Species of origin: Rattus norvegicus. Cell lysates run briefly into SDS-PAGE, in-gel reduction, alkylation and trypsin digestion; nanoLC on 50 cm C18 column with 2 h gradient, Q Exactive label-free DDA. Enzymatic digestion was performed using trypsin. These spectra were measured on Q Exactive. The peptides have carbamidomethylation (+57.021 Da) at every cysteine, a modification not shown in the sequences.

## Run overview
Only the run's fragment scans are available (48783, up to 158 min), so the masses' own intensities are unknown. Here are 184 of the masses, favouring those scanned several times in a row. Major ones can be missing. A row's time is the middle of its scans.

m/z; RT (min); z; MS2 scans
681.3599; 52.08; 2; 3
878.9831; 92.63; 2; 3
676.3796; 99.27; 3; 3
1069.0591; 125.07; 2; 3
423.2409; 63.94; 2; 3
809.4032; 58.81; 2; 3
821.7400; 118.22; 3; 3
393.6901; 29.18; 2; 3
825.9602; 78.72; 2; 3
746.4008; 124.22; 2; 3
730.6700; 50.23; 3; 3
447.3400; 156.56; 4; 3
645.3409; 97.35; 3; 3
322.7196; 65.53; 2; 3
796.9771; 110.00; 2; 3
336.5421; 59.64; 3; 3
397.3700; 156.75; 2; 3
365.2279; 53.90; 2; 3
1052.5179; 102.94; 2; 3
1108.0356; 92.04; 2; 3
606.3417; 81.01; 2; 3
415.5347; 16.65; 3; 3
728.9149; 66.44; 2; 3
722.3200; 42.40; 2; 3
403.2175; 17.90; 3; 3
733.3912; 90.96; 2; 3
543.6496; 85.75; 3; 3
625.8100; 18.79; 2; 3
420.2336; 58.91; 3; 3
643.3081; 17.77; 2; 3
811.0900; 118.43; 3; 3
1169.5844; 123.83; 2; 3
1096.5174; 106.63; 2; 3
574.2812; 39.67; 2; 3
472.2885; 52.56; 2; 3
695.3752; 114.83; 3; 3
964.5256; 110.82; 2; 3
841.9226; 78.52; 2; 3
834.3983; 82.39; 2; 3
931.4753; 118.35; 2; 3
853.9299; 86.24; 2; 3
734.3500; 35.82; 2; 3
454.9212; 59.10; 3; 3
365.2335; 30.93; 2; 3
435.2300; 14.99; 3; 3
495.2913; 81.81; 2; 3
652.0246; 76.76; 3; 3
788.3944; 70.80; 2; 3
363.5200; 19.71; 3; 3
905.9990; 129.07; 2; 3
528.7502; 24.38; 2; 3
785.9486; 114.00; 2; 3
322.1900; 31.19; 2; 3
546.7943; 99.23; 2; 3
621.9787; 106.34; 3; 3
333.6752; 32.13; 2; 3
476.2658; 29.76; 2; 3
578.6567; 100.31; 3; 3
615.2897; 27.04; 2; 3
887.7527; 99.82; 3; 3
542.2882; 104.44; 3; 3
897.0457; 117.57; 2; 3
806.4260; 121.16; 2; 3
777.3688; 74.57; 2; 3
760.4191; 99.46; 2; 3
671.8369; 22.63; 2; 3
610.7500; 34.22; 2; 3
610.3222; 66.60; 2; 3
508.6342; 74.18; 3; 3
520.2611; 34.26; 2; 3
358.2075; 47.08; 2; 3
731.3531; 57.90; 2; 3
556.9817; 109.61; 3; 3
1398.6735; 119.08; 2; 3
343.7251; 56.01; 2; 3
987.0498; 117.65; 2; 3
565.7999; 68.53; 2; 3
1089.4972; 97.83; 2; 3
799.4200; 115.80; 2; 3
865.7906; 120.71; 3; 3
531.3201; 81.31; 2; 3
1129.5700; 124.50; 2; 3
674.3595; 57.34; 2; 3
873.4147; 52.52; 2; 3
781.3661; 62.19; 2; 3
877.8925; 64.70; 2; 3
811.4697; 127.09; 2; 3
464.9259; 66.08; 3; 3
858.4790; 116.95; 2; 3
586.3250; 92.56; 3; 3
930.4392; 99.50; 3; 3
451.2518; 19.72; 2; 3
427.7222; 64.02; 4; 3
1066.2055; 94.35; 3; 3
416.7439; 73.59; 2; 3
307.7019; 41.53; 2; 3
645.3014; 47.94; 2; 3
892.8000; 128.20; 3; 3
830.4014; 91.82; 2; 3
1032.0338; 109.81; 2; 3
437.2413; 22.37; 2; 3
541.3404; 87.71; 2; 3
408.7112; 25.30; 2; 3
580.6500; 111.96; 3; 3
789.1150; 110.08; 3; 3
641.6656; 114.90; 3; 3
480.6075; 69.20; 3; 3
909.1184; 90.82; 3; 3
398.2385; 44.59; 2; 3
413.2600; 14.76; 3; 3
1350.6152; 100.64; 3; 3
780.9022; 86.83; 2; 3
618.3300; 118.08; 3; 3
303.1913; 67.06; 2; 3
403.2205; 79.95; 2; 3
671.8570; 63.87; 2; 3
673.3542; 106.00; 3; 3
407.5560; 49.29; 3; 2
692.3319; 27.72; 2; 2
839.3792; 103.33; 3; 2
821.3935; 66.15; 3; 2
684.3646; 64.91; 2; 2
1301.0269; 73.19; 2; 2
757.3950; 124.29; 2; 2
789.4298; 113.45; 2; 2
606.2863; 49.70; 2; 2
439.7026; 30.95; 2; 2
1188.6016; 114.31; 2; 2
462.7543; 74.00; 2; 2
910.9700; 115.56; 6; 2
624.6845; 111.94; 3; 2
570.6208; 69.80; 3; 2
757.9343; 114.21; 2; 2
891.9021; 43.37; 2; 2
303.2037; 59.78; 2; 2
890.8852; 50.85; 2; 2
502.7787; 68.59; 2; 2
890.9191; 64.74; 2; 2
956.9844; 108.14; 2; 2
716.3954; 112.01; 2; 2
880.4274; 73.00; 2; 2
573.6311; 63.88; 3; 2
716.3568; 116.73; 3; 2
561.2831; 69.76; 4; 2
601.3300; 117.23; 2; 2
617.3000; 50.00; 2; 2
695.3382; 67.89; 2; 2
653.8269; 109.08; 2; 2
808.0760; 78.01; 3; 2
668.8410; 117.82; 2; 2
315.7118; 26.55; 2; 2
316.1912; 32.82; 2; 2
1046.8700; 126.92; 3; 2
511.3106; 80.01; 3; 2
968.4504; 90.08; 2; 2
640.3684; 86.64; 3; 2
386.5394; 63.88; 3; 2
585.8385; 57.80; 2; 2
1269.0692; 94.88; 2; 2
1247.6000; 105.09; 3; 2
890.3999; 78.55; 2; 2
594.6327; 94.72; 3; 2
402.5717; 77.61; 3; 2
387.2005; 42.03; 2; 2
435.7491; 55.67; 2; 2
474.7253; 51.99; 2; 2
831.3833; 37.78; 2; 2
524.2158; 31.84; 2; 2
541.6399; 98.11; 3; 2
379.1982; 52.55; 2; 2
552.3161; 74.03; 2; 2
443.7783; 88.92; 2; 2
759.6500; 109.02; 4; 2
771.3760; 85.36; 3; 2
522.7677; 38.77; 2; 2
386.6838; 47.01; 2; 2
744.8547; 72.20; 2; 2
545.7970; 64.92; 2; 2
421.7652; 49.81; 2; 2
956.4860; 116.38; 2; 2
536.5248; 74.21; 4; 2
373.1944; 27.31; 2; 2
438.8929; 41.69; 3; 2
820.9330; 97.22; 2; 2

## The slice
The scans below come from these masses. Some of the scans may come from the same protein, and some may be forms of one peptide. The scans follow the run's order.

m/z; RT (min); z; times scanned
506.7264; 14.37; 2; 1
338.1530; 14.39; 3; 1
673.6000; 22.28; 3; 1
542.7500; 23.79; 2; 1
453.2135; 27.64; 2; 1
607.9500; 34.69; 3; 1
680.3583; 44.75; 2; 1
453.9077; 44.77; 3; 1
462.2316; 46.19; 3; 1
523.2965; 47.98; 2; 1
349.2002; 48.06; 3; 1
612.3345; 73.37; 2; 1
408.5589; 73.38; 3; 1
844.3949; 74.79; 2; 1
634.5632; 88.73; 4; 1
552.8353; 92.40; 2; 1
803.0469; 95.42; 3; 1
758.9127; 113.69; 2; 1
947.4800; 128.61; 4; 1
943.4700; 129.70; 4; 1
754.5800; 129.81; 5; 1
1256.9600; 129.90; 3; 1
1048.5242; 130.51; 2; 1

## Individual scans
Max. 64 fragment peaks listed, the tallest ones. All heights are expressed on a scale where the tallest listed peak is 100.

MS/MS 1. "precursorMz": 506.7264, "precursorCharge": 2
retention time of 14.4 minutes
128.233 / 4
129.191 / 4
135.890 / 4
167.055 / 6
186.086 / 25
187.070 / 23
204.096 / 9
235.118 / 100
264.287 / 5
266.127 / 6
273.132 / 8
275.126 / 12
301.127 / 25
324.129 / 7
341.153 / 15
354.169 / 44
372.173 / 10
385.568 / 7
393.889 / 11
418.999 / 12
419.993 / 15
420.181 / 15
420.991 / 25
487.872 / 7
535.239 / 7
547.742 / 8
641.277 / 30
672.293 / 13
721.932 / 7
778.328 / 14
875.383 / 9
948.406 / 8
Proposed peptide: HPHHYHQG 98%
From: Pre-B-cell leukemia transcription factor-interacting protein 1 (Pbxip1, A2VD12)
Assigned peaks: 186.086 y2-H2O; 187.070 y2-NH3; 204.096 y2; 235.118 b2; 273.132 internal HY-CO; 301.127 internal HY; 324.129 y3-NH3; 341.153 y3; 354.169 b3-H2O; 372.173 b3; 535.239 internal PHHY; 641.277 y5; 672.293 b5; 778.328 y6; 875.383 y7

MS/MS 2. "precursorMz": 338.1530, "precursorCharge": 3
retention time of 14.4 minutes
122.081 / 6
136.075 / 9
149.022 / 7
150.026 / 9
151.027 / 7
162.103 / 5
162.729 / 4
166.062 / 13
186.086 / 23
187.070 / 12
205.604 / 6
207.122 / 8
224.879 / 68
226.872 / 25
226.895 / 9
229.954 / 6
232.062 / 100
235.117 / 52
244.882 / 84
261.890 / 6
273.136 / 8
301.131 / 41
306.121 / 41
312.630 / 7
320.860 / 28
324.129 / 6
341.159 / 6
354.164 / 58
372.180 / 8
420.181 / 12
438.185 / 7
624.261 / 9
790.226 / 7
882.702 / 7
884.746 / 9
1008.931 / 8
The same neutral mass as scan 1, in a different charge state and at about the same time. Recurring here: that scan's b2, b3 and y3.
Proposed peptide: HPHHYHQG 90%
From: Pre-B-cell leukemia transcription factor-interacting protein 1 (Pbxip1, A2VD12)
Assigned peaks: 136.075 Imm-Y; 186.086 y2-H2O; 187.070 y2-NH3; 207.122 a2; 235.117 b2; 312.630 y5-NH3++; 324.129 y3-NH3; 341.159 y3; 354.164 b3-H2O; 372.180 b3; 438.185 internal HHY; 624.261 y5-NH3

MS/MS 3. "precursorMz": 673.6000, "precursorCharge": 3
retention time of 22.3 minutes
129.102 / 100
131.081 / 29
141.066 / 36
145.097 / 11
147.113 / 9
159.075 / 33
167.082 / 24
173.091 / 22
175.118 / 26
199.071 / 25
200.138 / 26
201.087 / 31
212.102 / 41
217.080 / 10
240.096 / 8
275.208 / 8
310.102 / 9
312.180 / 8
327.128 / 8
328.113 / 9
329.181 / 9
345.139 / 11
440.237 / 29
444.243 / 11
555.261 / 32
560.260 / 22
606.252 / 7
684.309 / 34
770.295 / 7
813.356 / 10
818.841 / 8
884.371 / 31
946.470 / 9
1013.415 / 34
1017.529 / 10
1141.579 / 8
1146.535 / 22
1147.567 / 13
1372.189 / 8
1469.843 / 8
Proposed peptide: no peptide assigned

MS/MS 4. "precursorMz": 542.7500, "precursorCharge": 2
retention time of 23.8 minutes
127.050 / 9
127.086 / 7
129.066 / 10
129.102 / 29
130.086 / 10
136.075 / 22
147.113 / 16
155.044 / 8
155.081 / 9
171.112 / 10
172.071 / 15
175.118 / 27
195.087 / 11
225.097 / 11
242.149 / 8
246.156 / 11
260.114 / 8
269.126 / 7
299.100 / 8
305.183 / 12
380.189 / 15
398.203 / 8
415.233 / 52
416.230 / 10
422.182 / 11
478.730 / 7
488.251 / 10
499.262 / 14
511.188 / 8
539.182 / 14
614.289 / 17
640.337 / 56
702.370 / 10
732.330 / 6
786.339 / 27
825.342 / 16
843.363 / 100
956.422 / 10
Proposed peptide: GALGGDDGHGTK 90%
From: Pre-B-cell leukemia transcription factor-interacting protein 1 (Pbxip1, A2VD12)
Assigned peaks: 129.066 b2; 129.102 y1-H2O; 130.086 y1-NH3; 147.113 y1; 242.149 b3; 305.183 y3; 422.182 y9++; 478.730 y10++; 499.262 y5; 614.289 y6; 786.339 y8; 825.342 y9-H2O; 843.363 y9

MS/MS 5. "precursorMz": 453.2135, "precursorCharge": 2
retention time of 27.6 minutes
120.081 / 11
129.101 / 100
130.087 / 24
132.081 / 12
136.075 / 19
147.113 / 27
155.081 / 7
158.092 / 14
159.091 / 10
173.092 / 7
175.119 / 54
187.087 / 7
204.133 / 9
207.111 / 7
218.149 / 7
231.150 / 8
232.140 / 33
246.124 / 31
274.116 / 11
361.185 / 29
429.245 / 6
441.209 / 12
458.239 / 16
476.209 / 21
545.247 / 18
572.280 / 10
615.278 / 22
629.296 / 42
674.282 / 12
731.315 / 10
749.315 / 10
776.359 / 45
Proposed peptide: SWRDEGR 99%
From: Pre-B-cell leukemia transcription factor-interacting protein 1 (Pbxip1, A2VD12)
Assigned peaks: 158.092 y1-NH3; 159.091 Imm-W; 175.119 y1; 232.140 y2; 246.124 a2; 274.116 b2; 361.185 y3; 476.209 y4; 545.247 b4; 615.278 y5-NH3; 674.282 b5; 731.315 b6

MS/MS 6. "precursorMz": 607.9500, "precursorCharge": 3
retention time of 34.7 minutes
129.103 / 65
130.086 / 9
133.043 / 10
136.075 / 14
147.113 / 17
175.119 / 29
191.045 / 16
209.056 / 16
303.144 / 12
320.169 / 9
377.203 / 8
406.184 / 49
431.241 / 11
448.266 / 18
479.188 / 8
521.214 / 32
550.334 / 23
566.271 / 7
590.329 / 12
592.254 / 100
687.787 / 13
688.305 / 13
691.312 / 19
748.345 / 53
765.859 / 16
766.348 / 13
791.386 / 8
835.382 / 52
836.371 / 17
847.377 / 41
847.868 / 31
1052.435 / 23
Proposed peptide: KYRPPQGCSGVADCAR 99%
From: Pre-B-cell leukemia transcription factor-interacting protein 1 (Pbxip1, A2VD12)
Assigned peaks: 133.043 Imm-C(cam); 136.075 Imm-Y; 175.119 y1; 320.169 internal YR; 377.203 b6-NH3++; 406.184 y3; 431.241 b3-NH3; 448.266 b3; 521.214 y4; 566.271 b10++; 592.254 y5; 687.787 y13++; 691.312 y6; 748.345 y7; 765.859 y14++; 835.382 y8; 847.377 y15++; 1052.435 y10

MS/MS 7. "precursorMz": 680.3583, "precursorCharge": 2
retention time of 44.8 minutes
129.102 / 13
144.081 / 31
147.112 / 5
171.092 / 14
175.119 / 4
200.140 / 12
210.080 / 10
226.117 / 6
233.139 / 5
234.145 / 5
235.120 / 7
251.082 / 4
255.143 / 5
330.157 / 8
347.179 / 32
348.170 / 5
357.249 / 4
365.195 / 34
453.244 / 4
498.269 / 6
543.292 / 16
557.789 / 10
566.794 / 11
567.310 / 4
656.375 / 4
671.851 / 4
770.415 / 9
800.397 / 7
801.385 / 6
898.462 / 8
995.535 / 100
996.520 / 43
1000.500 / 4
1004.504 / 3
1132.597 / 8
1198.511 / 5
Proposed peptide: NIHPQNLPSSPR 99%
From: Pre-B-cell leukemia transcription factor-interacting protein 1 (Pbxip1, A2VD12)
Assigned peaks: 175.119 y1; 200.140 a2; 226.117 internal PQ; 235.120 internal HP; 255.143 y2-NH3; 347.179 b3-H2O; 348.170 b3-NH3; 365.195 b3; 453.244 internal PQNL; 498.269 y9++; 543.292 y5; 557.789 y10-H2O++; 566.794 y10++; 656.375 y6; 671.851 precursor-NH3++; 770.415 y7; 800.397 b7-NH3; 898.462 y8; 995.535 y9; 1132.597 y10

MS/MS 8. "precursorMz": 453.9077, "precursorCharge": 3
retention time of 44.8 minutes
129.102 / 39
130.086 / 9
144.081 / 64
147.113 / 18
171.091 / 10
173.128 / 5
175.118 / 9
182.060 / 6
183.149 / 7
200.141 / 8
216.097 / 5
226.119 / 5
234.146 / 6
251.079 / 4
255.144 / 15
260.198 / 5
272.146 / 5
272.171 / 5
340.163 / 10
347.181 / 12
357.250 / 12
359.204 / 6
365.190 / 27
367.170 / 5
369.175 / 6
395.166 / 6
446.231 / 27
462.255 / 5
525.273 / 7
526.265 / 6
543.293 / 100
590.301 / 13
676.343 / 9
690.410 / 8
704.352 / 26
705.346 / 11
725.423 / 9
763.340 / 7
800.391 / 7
The same neutral mass as scan 7, at another charge and at about the same time. Shared peaks include scan 7's b3, y1 and y5.
Proposed peptide: NIHPQNLPSSPR 99%
From: Pre-B-cell leukemia transcription factor-interacting protein 1 (Pbxip1, A2VD12)
Assigned peaks: 175.118 y1; 200.141 a2; 226.119 internal PQ; 255.144 y2-NH3; 272.146 y5++; 272.171 y2; 340.163 internal PQN; 347.181 b3-H2O; 359.204 y3; 365.190 b3; 369.175 internal PSSP; 446.231 y4; 462.255 b4; 525.273 y5-H2O; 526.265 y5-NH3; 543.293 y5; 590.301 b5; 704.352 b6; 800.391 b7-NH3

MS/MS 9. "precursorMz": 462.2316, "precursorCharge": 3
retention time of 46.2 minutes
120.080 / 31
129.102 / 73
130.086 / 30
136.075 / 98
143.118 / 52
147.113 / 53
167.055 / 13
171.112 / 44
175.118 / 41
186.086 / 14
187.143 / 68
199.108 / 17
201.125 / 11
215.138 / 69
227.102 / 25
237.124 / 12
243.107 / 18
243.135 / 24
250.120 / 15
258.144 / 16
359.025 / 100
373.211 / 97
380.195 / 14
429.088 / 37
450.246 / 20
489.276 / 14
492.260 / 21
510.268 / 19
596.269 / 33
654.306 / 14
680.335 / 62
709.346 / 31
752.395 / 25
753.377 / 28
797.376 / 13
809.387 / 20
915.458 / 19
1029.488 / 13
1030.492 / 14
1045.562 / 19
Proposed peptide: LGGQNYELHPEK 99%
From: Cathepsin D (Ctsd, P24268)
Assigned peaks: 129.102 y1-H2O; 130.086 y1-NH3; 136.075 Imm-Y; 143.118 a2; 147.113 y1; 171.112 b2; 243.107 internal GGQ; 258.144 y2-H2O; 373.211 y3; 380.195 internal ELH; 492.260 y4-H2O; 510.268 y4; 752.395 y6; 915.458 y7

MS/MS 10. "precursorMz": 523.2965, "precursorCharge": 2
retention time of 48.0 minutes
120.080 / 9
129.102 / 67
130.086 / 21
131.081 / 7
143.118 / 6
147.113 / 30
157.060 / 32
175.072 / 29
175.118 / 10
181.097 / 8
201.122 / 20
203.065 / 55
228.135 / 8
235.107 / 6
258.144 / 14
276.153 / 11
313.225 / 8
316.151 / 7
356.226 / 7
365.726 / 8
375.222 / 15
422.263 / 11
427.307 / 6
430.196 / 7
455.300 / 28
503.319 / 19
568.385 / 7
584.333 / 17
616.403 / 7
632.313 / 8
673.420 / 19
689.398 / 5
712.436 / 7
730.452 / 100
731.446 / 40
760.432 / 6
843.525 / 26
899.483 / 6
Proposed peptide: SDLGGIKVEK 99%
From: Cathepsin D (Ctsd, P24268)
Assigned peaks: 129.102 y1-H2O; 130.086 y1-NH3; 147.113 y1; 175.072 a2; 203.065 b2; 228.135 internal LGG; 258.144 y2-H2O; 276.153 y2; 316.151 b3; 356.226 internal GGIK; 365.726 y7++; 375.222 y3; 422.263 y8++; 430.196 b5; 503.319 y4; 616.403 y5; 673.420 y6; 712.436 y7-H2O; 730.452 y7; 843.525 y8; 899.483 b9

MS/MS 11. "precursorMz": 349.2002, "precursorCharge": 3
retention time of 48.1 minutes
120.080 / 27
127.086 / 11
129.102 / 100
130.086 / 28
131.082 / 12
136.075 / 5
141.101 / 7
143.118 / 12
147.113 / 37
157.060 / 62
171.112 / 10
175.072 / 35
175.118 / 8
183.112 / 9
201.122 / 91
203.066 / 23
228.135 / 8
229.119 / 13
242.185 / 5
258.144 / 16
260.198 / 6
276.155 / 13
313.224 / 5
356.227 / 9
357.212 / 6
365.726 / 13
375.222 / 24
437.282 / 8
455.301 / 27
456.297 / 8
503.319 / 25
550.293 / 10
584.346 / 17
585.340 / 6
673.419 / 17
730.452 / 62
Same neutral mass as scan 10, in a different charge state and at about the same time. Shared peaks include that scan's b2, y1, y2, y3, y4, y6, y7 and y7++.
Proposed peptide: SDLGGIKVEK 99%
From: Cathepsin D (Ctsd, P24268)
Assigned peaks: 129.102 y1-H2O; 130.086 y1-NH3; 147.113 y1; 175.072 a2; 203.066 b2; 228.135 internal LGG; 258.144 y2-H2O; 276.155 y2; 356.227 internal GGIK; 357.212 y3-H2O; 365.726 y7++; 375.222 y3; 503.319 y4; 673.419 y6; 730.452 y7

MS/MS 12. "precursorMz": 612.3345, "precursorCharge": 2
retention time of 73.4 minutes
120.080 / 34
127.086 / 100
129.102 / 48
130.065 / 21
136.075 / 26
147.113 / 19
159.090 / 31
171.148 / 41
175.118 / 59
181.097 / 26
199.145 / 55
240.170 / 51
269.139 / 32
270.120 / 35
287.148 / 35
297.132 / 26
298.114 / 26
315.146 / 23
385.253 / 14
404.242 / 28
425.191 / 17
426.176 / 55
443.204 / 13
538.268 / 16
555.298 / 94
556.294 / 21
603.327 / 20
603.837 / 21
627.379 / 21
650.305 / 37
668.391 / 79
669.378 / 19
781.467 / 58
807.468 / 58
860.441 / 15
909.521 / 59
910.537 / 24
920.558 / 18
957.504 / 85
Proposed peptide: QWQLLGSVHR 99%
From: Pre-B-cell leukemia transcription factor-interacting protein 1 (Pbxip1, A2VD12)
Assigned peaks: 159.090 Imm-W; 175.118 y1; 287.148 a2; 297.132 b2-H2O; 298.114 b2-NH3; 315.146 b2; 425.191 b3-H2O; 426.176 b3-NH3; 443.204 b3; 538.268 b4-H2O; 555.298 y5; 556.294 b4; 603.327 precursor-H2O++; 668.391 y6; 669.378 b5; 781.467 y7; 909.521 y8

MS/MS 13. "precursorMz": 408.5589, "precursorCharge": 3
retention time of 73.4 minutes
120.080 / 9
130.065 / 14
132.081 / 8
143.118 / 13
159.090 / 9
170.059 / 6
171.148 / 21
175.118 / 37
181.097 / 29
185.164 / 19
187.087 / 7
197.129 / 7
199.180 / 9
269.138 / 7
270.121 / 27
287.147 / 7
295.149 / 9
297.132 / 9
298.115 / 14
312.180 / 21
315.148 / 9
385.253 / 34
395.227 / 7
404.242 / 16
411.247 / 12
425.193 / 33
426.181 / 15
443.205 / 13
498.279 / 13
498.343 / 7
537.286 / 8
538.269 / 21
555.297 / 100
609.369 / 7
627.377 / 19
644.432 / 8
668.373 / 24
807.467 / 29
Same neutral mass as scan 12, at another charge and at about the same time. The peaks in common include that scan's b2, b3, y1 and y5.
Proposed peptide: QWQLLGSVHR 99%
From: Pre-B-cell leukemia transcription factor-interacting protein 1 (Pbxip1, A2VD12)
Assigned peaks: 159.090 Imm-W; 175.118 y1; 287.147 a2; 295.149 y2-NH3; 297.132 b2-H2O; 298.115 b2-NH3; 312.180 y2; 315.148 b2; 411.247 y3; 425.193 b3-H2O; 426.181 b3-NH3; 443.205 b3; 498.279 y4; 537.286 y5-H2O; 538.269 b4-H2O; 555.297 y5; 668.373 y6

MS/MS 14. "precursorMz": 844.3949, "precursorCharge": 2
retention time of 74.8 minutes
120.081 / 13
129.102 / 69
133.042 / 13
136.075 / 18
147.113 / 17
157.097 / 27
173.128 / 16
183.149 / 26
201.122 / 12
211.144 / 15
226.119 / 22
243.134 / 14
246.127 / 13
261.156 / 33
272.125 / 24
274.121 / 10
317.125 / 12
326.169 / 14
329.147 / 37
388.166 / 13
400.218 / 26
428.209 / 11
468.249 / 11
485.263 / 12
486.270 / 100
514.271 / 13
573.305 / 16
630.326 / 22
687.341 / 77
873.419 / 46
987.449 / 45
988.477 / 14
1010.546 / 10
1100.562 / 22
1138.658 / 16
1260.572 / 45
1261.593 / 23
Proposed peptide: GVDGVCLNWGGSPQGGK 99%
From: Pre-B-cell leukemia transcription factor-interacting protein 1 (Pbxip1, A2VD12)
Assigned peaks: 129.102 a2; 133.042 Imm-C(cam); 147.113 y1; 157.097 b2; 226.119 internal PQ; 246.127 internal CL-CO; 261.156 y3; 272.125 b3; 274.121 internal CL; 329.147 b4; 388.166 internal CLN; 400.218 a5; 428.209 b5; 486.270 y5; 573.305 y6; 630.326 y7; 687.341 y8; 873.419 y9; 987.449 y10; 1100.562 y11; 1260.572 y12

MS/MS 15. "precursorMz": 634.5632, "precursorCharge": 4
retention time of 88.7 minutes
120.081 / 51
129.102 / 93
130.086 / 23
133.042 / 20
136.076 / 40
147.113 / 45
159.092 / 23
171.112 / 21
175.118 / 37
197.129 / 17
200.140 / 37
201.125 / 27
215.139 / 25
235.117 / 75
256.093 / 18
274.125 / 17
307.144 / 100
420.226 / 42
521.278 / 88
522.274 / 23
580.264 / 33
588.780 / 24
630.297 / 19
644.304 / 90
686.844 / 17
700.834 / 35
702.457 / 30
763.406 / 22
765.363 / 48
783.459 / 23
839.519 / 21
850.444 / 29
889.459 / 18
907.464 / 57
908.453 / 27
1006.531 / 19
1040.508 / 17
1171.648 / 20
Proposed peptide: KAYWQVHMDQLEVGSELTLCK 99%
From: Cathepsin D (Ctsd, P24268)
Assigned peaks: 129.102 y1-H2O; 130.086 y1-NH3; 133.042 Imm-C(cam); 136.076 Imm-Y; 147.113 y1; 159.092 Imm-W; 197.129 internal LT-H2O; 200.140 b2; 215.139 internal LT; 274.125 internal LC; 307.144 y2; 420.226 y3; 521.278 y4; 580.264 b9++; 630.297 precursor-NH3++++; 644.304 b10++; 700.834 b11++; 763.406 y6; 765.363 b12++; 850.444 y7; 889.459 y8-H2O; 907.464 y8; 1006.531 y9

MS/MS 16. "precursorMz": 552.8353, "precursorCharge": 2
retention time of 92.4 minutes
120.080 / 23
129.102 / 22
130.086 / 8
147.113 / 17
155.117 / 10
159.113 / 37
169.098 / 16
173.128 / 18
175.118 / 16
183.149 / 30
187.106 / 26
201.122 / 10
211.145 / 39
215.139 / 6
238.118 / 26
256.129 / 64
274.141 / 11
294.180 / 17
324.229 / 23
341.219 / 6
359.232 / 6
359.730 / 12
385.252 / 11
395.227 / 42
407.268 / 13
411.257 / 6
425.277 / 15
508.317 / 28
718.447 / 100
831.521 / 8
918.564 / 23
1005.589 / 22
Proposed peptide: VSSLPIITFK 99%
From: Cathepsin D (Ctsd, P24268)
Assigned peaks: 120.080 Imm-F; 129.102 y1-H2O; 130.086 y1-NH3; 147.113 y1; 159.113 a2; 169.098 b2-H2O; 173.128 internal SL-CO; 183.149 internal LP-CO; 187.106 b2; 201.122 internal SL; 211.145 internal LP; 215.139 internal IT; 256.129 b3-H2O; 274.141 b3; 294.180 y2; 324.229 internal LPI; 359.730 y6++; 395.227 y3; 407.268 y7-H2O++; 411.257 internal SLPI; 425.277 internal PIIT; 508.317 y4; 718.447 y6; 831.521 y7; 918.564 y8; 1005.589 y9

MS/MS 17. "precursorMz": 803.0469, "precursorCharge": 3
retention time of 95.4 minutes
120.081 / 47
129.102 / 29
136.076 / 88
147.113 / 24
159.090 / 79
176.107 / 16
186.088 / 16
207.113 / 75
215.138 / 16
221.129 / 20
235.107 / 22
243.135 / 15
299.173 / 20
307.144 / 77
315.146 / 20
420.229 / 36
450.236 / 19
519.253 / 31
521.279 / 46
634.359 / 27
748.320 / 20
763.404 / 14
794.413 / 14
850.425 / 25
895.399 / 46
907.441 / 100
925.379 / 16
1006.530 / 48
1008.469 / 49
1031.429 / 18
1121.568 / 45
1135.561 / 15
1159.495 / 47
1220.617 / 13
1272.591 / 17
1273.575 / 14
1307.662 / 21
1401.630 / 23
Relative to scan 15, this peptide measures about 128.10 Da lighter. Shared peaks include that scan's y1, y2, y3, y4, y6, y7 and y9.
Proposed peptide: AYWQVHMDQLEVGSELTLCK 99%
From: Cathepsin D (Ctsd, P24268)
Assigned peaks: 129.102 y1-H2O; 136.076 Imm-Y; 147.113 y1; 159.090 Imm-W; 207.113 a2; 215.138 internal LT; 235.107 b2; 243.135 internal LE; 307.144 y2; 315.146 internal WQ; 420.229 y3; 521.279 y4; 634.359 y5; 763.404 y6; 850.425 y7; 907.441 y8; 1006.530 y9; 1031.429 b8; 1135.561 y10; 1159.495 b9; 1272.591 b10; 1401.630 b11

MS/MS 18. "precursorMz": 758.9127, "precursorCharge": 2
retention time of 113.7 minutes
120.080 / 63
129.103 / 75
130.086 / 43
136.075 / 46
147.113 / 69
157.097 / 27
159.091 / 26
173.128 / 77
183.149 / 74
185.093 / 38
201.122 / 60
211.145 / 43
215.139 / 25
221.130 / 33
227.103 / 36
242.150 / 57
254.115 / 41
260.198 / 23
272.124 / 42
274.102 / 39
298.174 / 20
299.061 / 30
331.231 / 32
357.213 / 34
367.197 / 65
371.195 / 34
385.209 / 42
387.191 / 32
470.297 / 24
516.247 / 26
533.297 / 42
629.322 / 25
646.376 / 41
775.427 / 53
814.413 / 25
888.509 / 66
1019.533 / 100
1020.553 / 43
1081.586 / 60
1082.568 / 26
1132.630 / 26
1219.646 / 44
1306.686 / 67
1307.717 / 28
Proposed peptide: LPSSIMLEISDALK 99%
From: ABI family member 3 binding protein (Abi3bp, A0A8I6AGS4)
Assigned peaks: 129.103 y1-H2O; 130.086 y1-NH3; 147.113 y1; 157.097 internal PS-CO; 173.128 internal SI-CO; 183.149 a2; 185.093 internal PS; 201.122 internal SI; 211.145 b2; 254.115 internal PSS-H2O; 260.198 y2; 272.124 internal PSS; 274.102 internal SDA; 298.174 b3; 331.231 y3; 357.213 a4; 367.197 b4-H2O; 385.209 b4; 516.247 internal PSSIM; 533.297 y5; 629.322 b6; 646.376 y6; 775.427 y7; 888.509 y8; 1019.533 y9; 1132.630 y10; 1219.646 y11; 1306.686 y12

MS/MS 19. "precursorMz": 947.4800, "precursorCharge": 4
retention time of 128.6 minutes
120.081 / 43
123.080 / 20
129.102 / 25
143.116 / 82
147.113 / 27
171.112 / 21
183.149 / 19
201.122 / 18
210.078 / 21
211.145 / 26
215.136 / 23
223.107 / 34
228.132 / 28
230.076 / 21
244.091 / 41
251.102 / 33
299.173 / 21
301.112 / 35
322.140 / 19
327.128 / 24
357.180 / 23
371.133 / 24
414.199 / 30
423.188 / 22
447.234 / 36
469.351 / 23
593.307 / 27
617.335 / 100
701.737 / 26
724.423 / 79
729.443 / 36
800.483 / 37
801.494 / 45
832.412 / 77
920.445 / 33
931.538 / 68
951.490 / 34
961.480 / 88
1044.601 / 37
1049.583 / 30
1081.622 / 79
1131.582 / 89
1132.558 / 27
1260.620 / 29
Proposed peptide: GLQDAGQGAPAHAGLAELGHM(+15.99)LAQTLQGLESQGINTGR via the M+3 peak 40%; else GLQDAGQGAP(+15.99)AHAGLAELGHMLAQTLQGLESQGINTGR via the M+3 peak 10%; else GLQDAGQGAPAHAGLAELGHM(+15.99)LAQTLQ(+0.98)GLESQGINTGR via the M+2 peak 5%
From: Pre-B-cell leukemia transcription factor-interacting protein 1 (Pbxip1, A2VD12), if the peptide is right
Assigned peaks for the leading candidate: 143.116 a2; 171.112 b2; 244.091 internal DAG; 299.173 b3; 357.180 internal LQD; 414.199 b4; 447.234 y4; 617.335 y6; 832.412 y8; 961.480 y9; 1131.582 y11

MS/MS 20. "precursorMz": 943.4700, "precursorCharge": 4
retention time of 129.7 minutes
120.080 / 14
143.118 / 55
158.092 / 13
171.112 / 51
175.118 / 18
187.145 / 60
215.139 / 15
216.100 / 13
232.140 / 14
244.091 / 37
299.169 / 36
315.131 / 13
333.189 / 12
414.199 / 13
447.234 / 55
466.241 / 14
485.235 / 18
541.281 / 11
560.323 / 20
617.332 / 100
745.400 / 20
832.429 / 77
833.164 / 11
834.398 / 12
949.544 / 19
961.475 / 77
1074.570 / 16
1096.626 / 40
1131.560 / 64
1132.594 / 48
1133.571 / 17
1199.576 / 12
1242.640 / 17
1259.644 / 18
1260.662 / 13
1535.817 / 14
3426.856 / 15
Proposed peptide: GLQDAGQGAPAHAGLAELGHMLAQTLQGLESQGINTGR via the M+3 peak 40%; else GLQDAGQGAPAHAGLAELGHMLAQ(+0.98)TLQGLESQGINTGR via the M+2 peak 25%; else GLQDAGQ(+0.98)GAPAHAGLAELGHMLAQTLQGLESQGINTGR via the M+2 peak 20%
The extra dalton could be deamidation or an isotope peak.
From: Pre-B-cell leukemia transcription factor-interacting protein 1 (Pbxip1, A2VD12)
Assigned peaks for the leading candidate: 143.118 a2; 158.092 y1-NH3; 171.112 b2; 175.118 y1; 187.145 internal TL-CO; 215.139 internal TL; 216.100 internal SQ; 232.140 y2; 244.091 internal QD; 299.169 b3; 315.131 internal QDA; 333.189 y3; 414.199 b4; 447.234 y4; 485.235 b5; 560.323 y5; 617.332 y6; 745.400 y7; 832.429 y8; 961.475 y9; 1074.570 y10; 1131.560 y11; 1259.644 y12; 1260.662 y24-NH3++

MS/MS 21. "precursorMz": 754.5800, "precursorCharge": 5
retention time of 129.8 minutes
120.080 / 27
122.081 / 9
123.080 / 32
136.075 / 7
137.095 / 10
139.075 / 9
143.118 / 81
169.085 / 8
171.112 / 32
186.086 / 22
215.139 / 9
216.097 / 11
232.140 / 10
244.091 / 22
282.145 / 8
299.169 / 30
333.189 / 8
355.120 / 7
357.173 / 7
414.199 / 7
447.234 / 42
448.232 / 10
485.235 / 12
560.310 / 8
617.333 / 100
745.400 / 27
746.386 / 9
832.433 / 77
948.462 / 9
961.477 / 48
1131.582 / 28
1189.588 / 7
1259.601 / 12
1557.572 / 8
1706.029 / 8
Proposed peptide: GLQDAGQGAPAHAGLAELGHMLAQTLQGLESQGINTGR via the M+1 peak 70%; else GLQDAGQGAPAHAGLAELGHMLAQTLQ(+0.98)GLESQGINTGR 5%; else GLQDAGQGAPAHAGLAELGHMLAQ(+0.98)TLQGLESQGINTGR 5%; else GLQDAGQ(+0.98)GAPAHAGLAELGHMLAQTLQGLESQGINTGR 5%
The extra dalton could be deamidation or an isotope peak.
From: Pre-B-cell leukemia transcription factor-interacting protein 1 (Pbxip1, A2VD12)
Assigned peaks for the leading candidate: 143.118 a2; 171.112 b2; 186.086 internal GQ; 215.139 internal TL; 216.097 internal SQ; 232.140 y2; 244.091 internal QD; 282.145 b3-NH3; 299.169 b3; 333.189 y3; 414.199 b4; 447.234 y4; 485.235 b5; 560.310 y5; 617.333 y6; 745.400 y7; 832.433 y8; 948.462 b11-H2O; 961.477 y9; 1131.582 y11; 1189.588 b25-H2O++

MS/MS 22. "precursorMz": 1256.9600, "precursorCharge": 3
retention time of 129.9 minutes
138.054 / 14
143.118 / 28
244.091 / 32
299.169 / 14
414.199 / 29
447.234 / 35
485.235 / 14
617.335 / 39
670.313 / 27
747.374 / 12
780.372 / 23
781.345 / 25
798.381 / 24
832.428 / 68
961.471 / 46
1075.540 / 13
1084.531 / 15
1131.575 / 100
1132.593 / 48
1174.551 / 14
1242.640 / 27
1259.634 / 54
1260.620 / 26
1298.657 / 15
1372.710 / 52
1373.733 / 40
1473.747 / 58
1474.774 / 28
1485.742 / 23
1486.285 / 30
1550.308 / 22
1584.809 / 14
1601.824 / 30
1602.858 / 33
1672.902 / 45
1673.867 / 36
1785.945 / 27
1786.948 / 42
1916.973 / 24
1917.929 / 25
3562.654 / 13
Proposed peptide: GLQDAGQGAPAHAGLAELGHMLAQTLQGLESQGINTGR via the M+1 peak 60%
From: Pre-B-cell leukemia transcription factor-interacting protein 1 (Pbxip1, A2VD12), if the peptide is right
Assigned peaks: 143.118 a2; 244.091 internal QD; 299.169 b3; 414.199 b4; 447.234 y4; 485.235 b5; 617.335 y6; 670.313 b7; 780.372 b9-H2O; 781.345 b9-NH3; 798.381 b9; 832.428 y8; 961.471 y9; 1075.540 b23-NH3++; 1131.575 y11; 1174.551 b13; 1259.634 y12; 1372.710 y13; 1473.747 y14; 1485.742 y29++; 1584.809 y15-NH3; 1601.824 y15; 1785.945 y17; 1786.948 y17 iso1; 1916.973 y18

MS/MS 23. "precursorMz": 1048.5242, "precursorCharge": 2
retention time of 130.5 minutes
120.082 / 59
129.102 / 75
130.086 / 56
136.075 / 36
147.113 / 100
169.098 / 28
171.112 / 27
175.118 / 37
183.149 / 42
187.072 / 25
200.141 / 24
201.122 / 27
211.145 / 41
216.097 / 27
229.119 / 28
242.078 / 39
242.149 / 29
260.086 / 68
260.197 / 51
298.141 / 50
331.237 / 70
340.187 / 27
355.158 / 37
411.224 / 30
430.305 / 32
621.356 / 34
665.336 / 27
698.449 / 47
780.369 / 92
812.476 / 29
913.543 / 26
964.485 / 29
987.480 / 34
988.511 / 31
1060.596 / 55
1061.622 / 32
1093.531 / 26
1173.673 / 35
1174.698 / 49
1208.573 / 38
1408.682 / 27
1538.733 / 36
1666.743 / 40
Proposed peptide: FRDFVDALEDSLEEVALK 99%
From: Pre-B-cell leukemia transcription factor-interacting protein 1 (Pbxip1, A2VD12)
Assigned peaks: 120.082 Imm-F; 129.102 y1-H2O; 130.086 y1-NH3; 147.113 y1; 260.197 y2; 331.237 y3; 430.305 y4; 665.336 b5; 780.369 b6; 964.485 b8; 1093.531 b9; 1208.573 b10; 1408.682 b12; 1666.743 b14

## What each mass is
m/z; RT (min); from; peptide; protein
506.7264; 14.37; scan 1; HPHHYHQG; Pbxip1
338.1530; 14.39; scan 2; HPHHYHQG; Pbxip1
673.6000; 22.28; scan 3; unknown; -
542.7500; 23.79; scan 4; GALGGDDGHGTK; Pbxip1
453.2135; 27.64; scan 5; SWRDEGR; Pbxip1
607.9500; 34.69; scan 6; KYRPPQGCSGVADCAR; Pbxip1
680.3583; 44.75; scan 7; NIHPQNLPSSPR; Pbxip1
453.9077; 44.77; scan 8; NIHPQNLPSSPR; Pbxip1
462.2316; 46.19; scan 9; LGGQNYELHPEK; Ctsd
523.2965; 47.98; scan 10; SDLGGIKVEK; Ctsd
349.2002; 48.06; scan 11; SDLGGIKVEK; Ctsd
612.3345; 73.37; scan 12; QWQLLGSVHR; Pbxip1
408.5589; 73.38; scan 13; QWQLLGSVHR; Pbxip1
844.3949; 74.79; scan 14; GVDGVCLNWGGSPQGGK; Pbxip1
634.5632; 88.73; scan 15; KAYWQVHMDQLEVGSELTLCK; Ctsd
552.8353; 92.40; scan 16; VSSLPIITFK; Ctsd
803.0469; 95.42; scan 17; AYWQVHMDQLEVGSELTLCK; Ctsd
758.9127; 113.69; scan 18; LPSSIMLEISDALK; Abi3bp
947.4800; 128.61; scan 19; GLQDAGQGAPAHAGLAELGHM(+15.99)LAQTLQGLESQGINTGR via the M+3 peak (only a guess); Pbxip1, if the peptide is right
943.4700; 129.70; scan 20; GLQDAGQGAPAHAGLAELGHMLAQTLQGLESQGINTGR via the M+3 peak (uncertain); Pbxip1
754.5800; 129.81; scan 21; GLQDAGQGAPAHAGLAELGHMLAQTLQGLESQGINTGR via the M+1 peak (uncertain); Pbxip1
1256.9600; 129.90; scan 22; GLQDAGQGAPAHAGLAELGHMLAQTLQGLESQGINTGR via the M+1 peak (uncertain); Pbxip1, if the peptide is right
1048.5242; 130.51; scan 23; FRDFVDALEDSLEEVALK; Pbxip1

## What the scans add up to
- Scans 1, 2, 4, 5, 6, 7, 8, 12, 13, 14, 20, 21 and 23: 9 peptides of Pre-B-cell leukemia transcription factor-interacting protein 1 (Pbxip1, A2VD12). These scans cover residues 83-94, 124-135, 344-360, 397-406, 411-448, 501-507, 572-587, 647-664 and 715-722 of its 722 residues. Scans 19 and 22 may belong here too.
- Scans 9, 10, 11, 15, 16 and 17: 5 peptides of Cathepsin D (Ctsd, P24268). These scans cover residues 162-171, 262-282 and 327-348 of its 407 residues.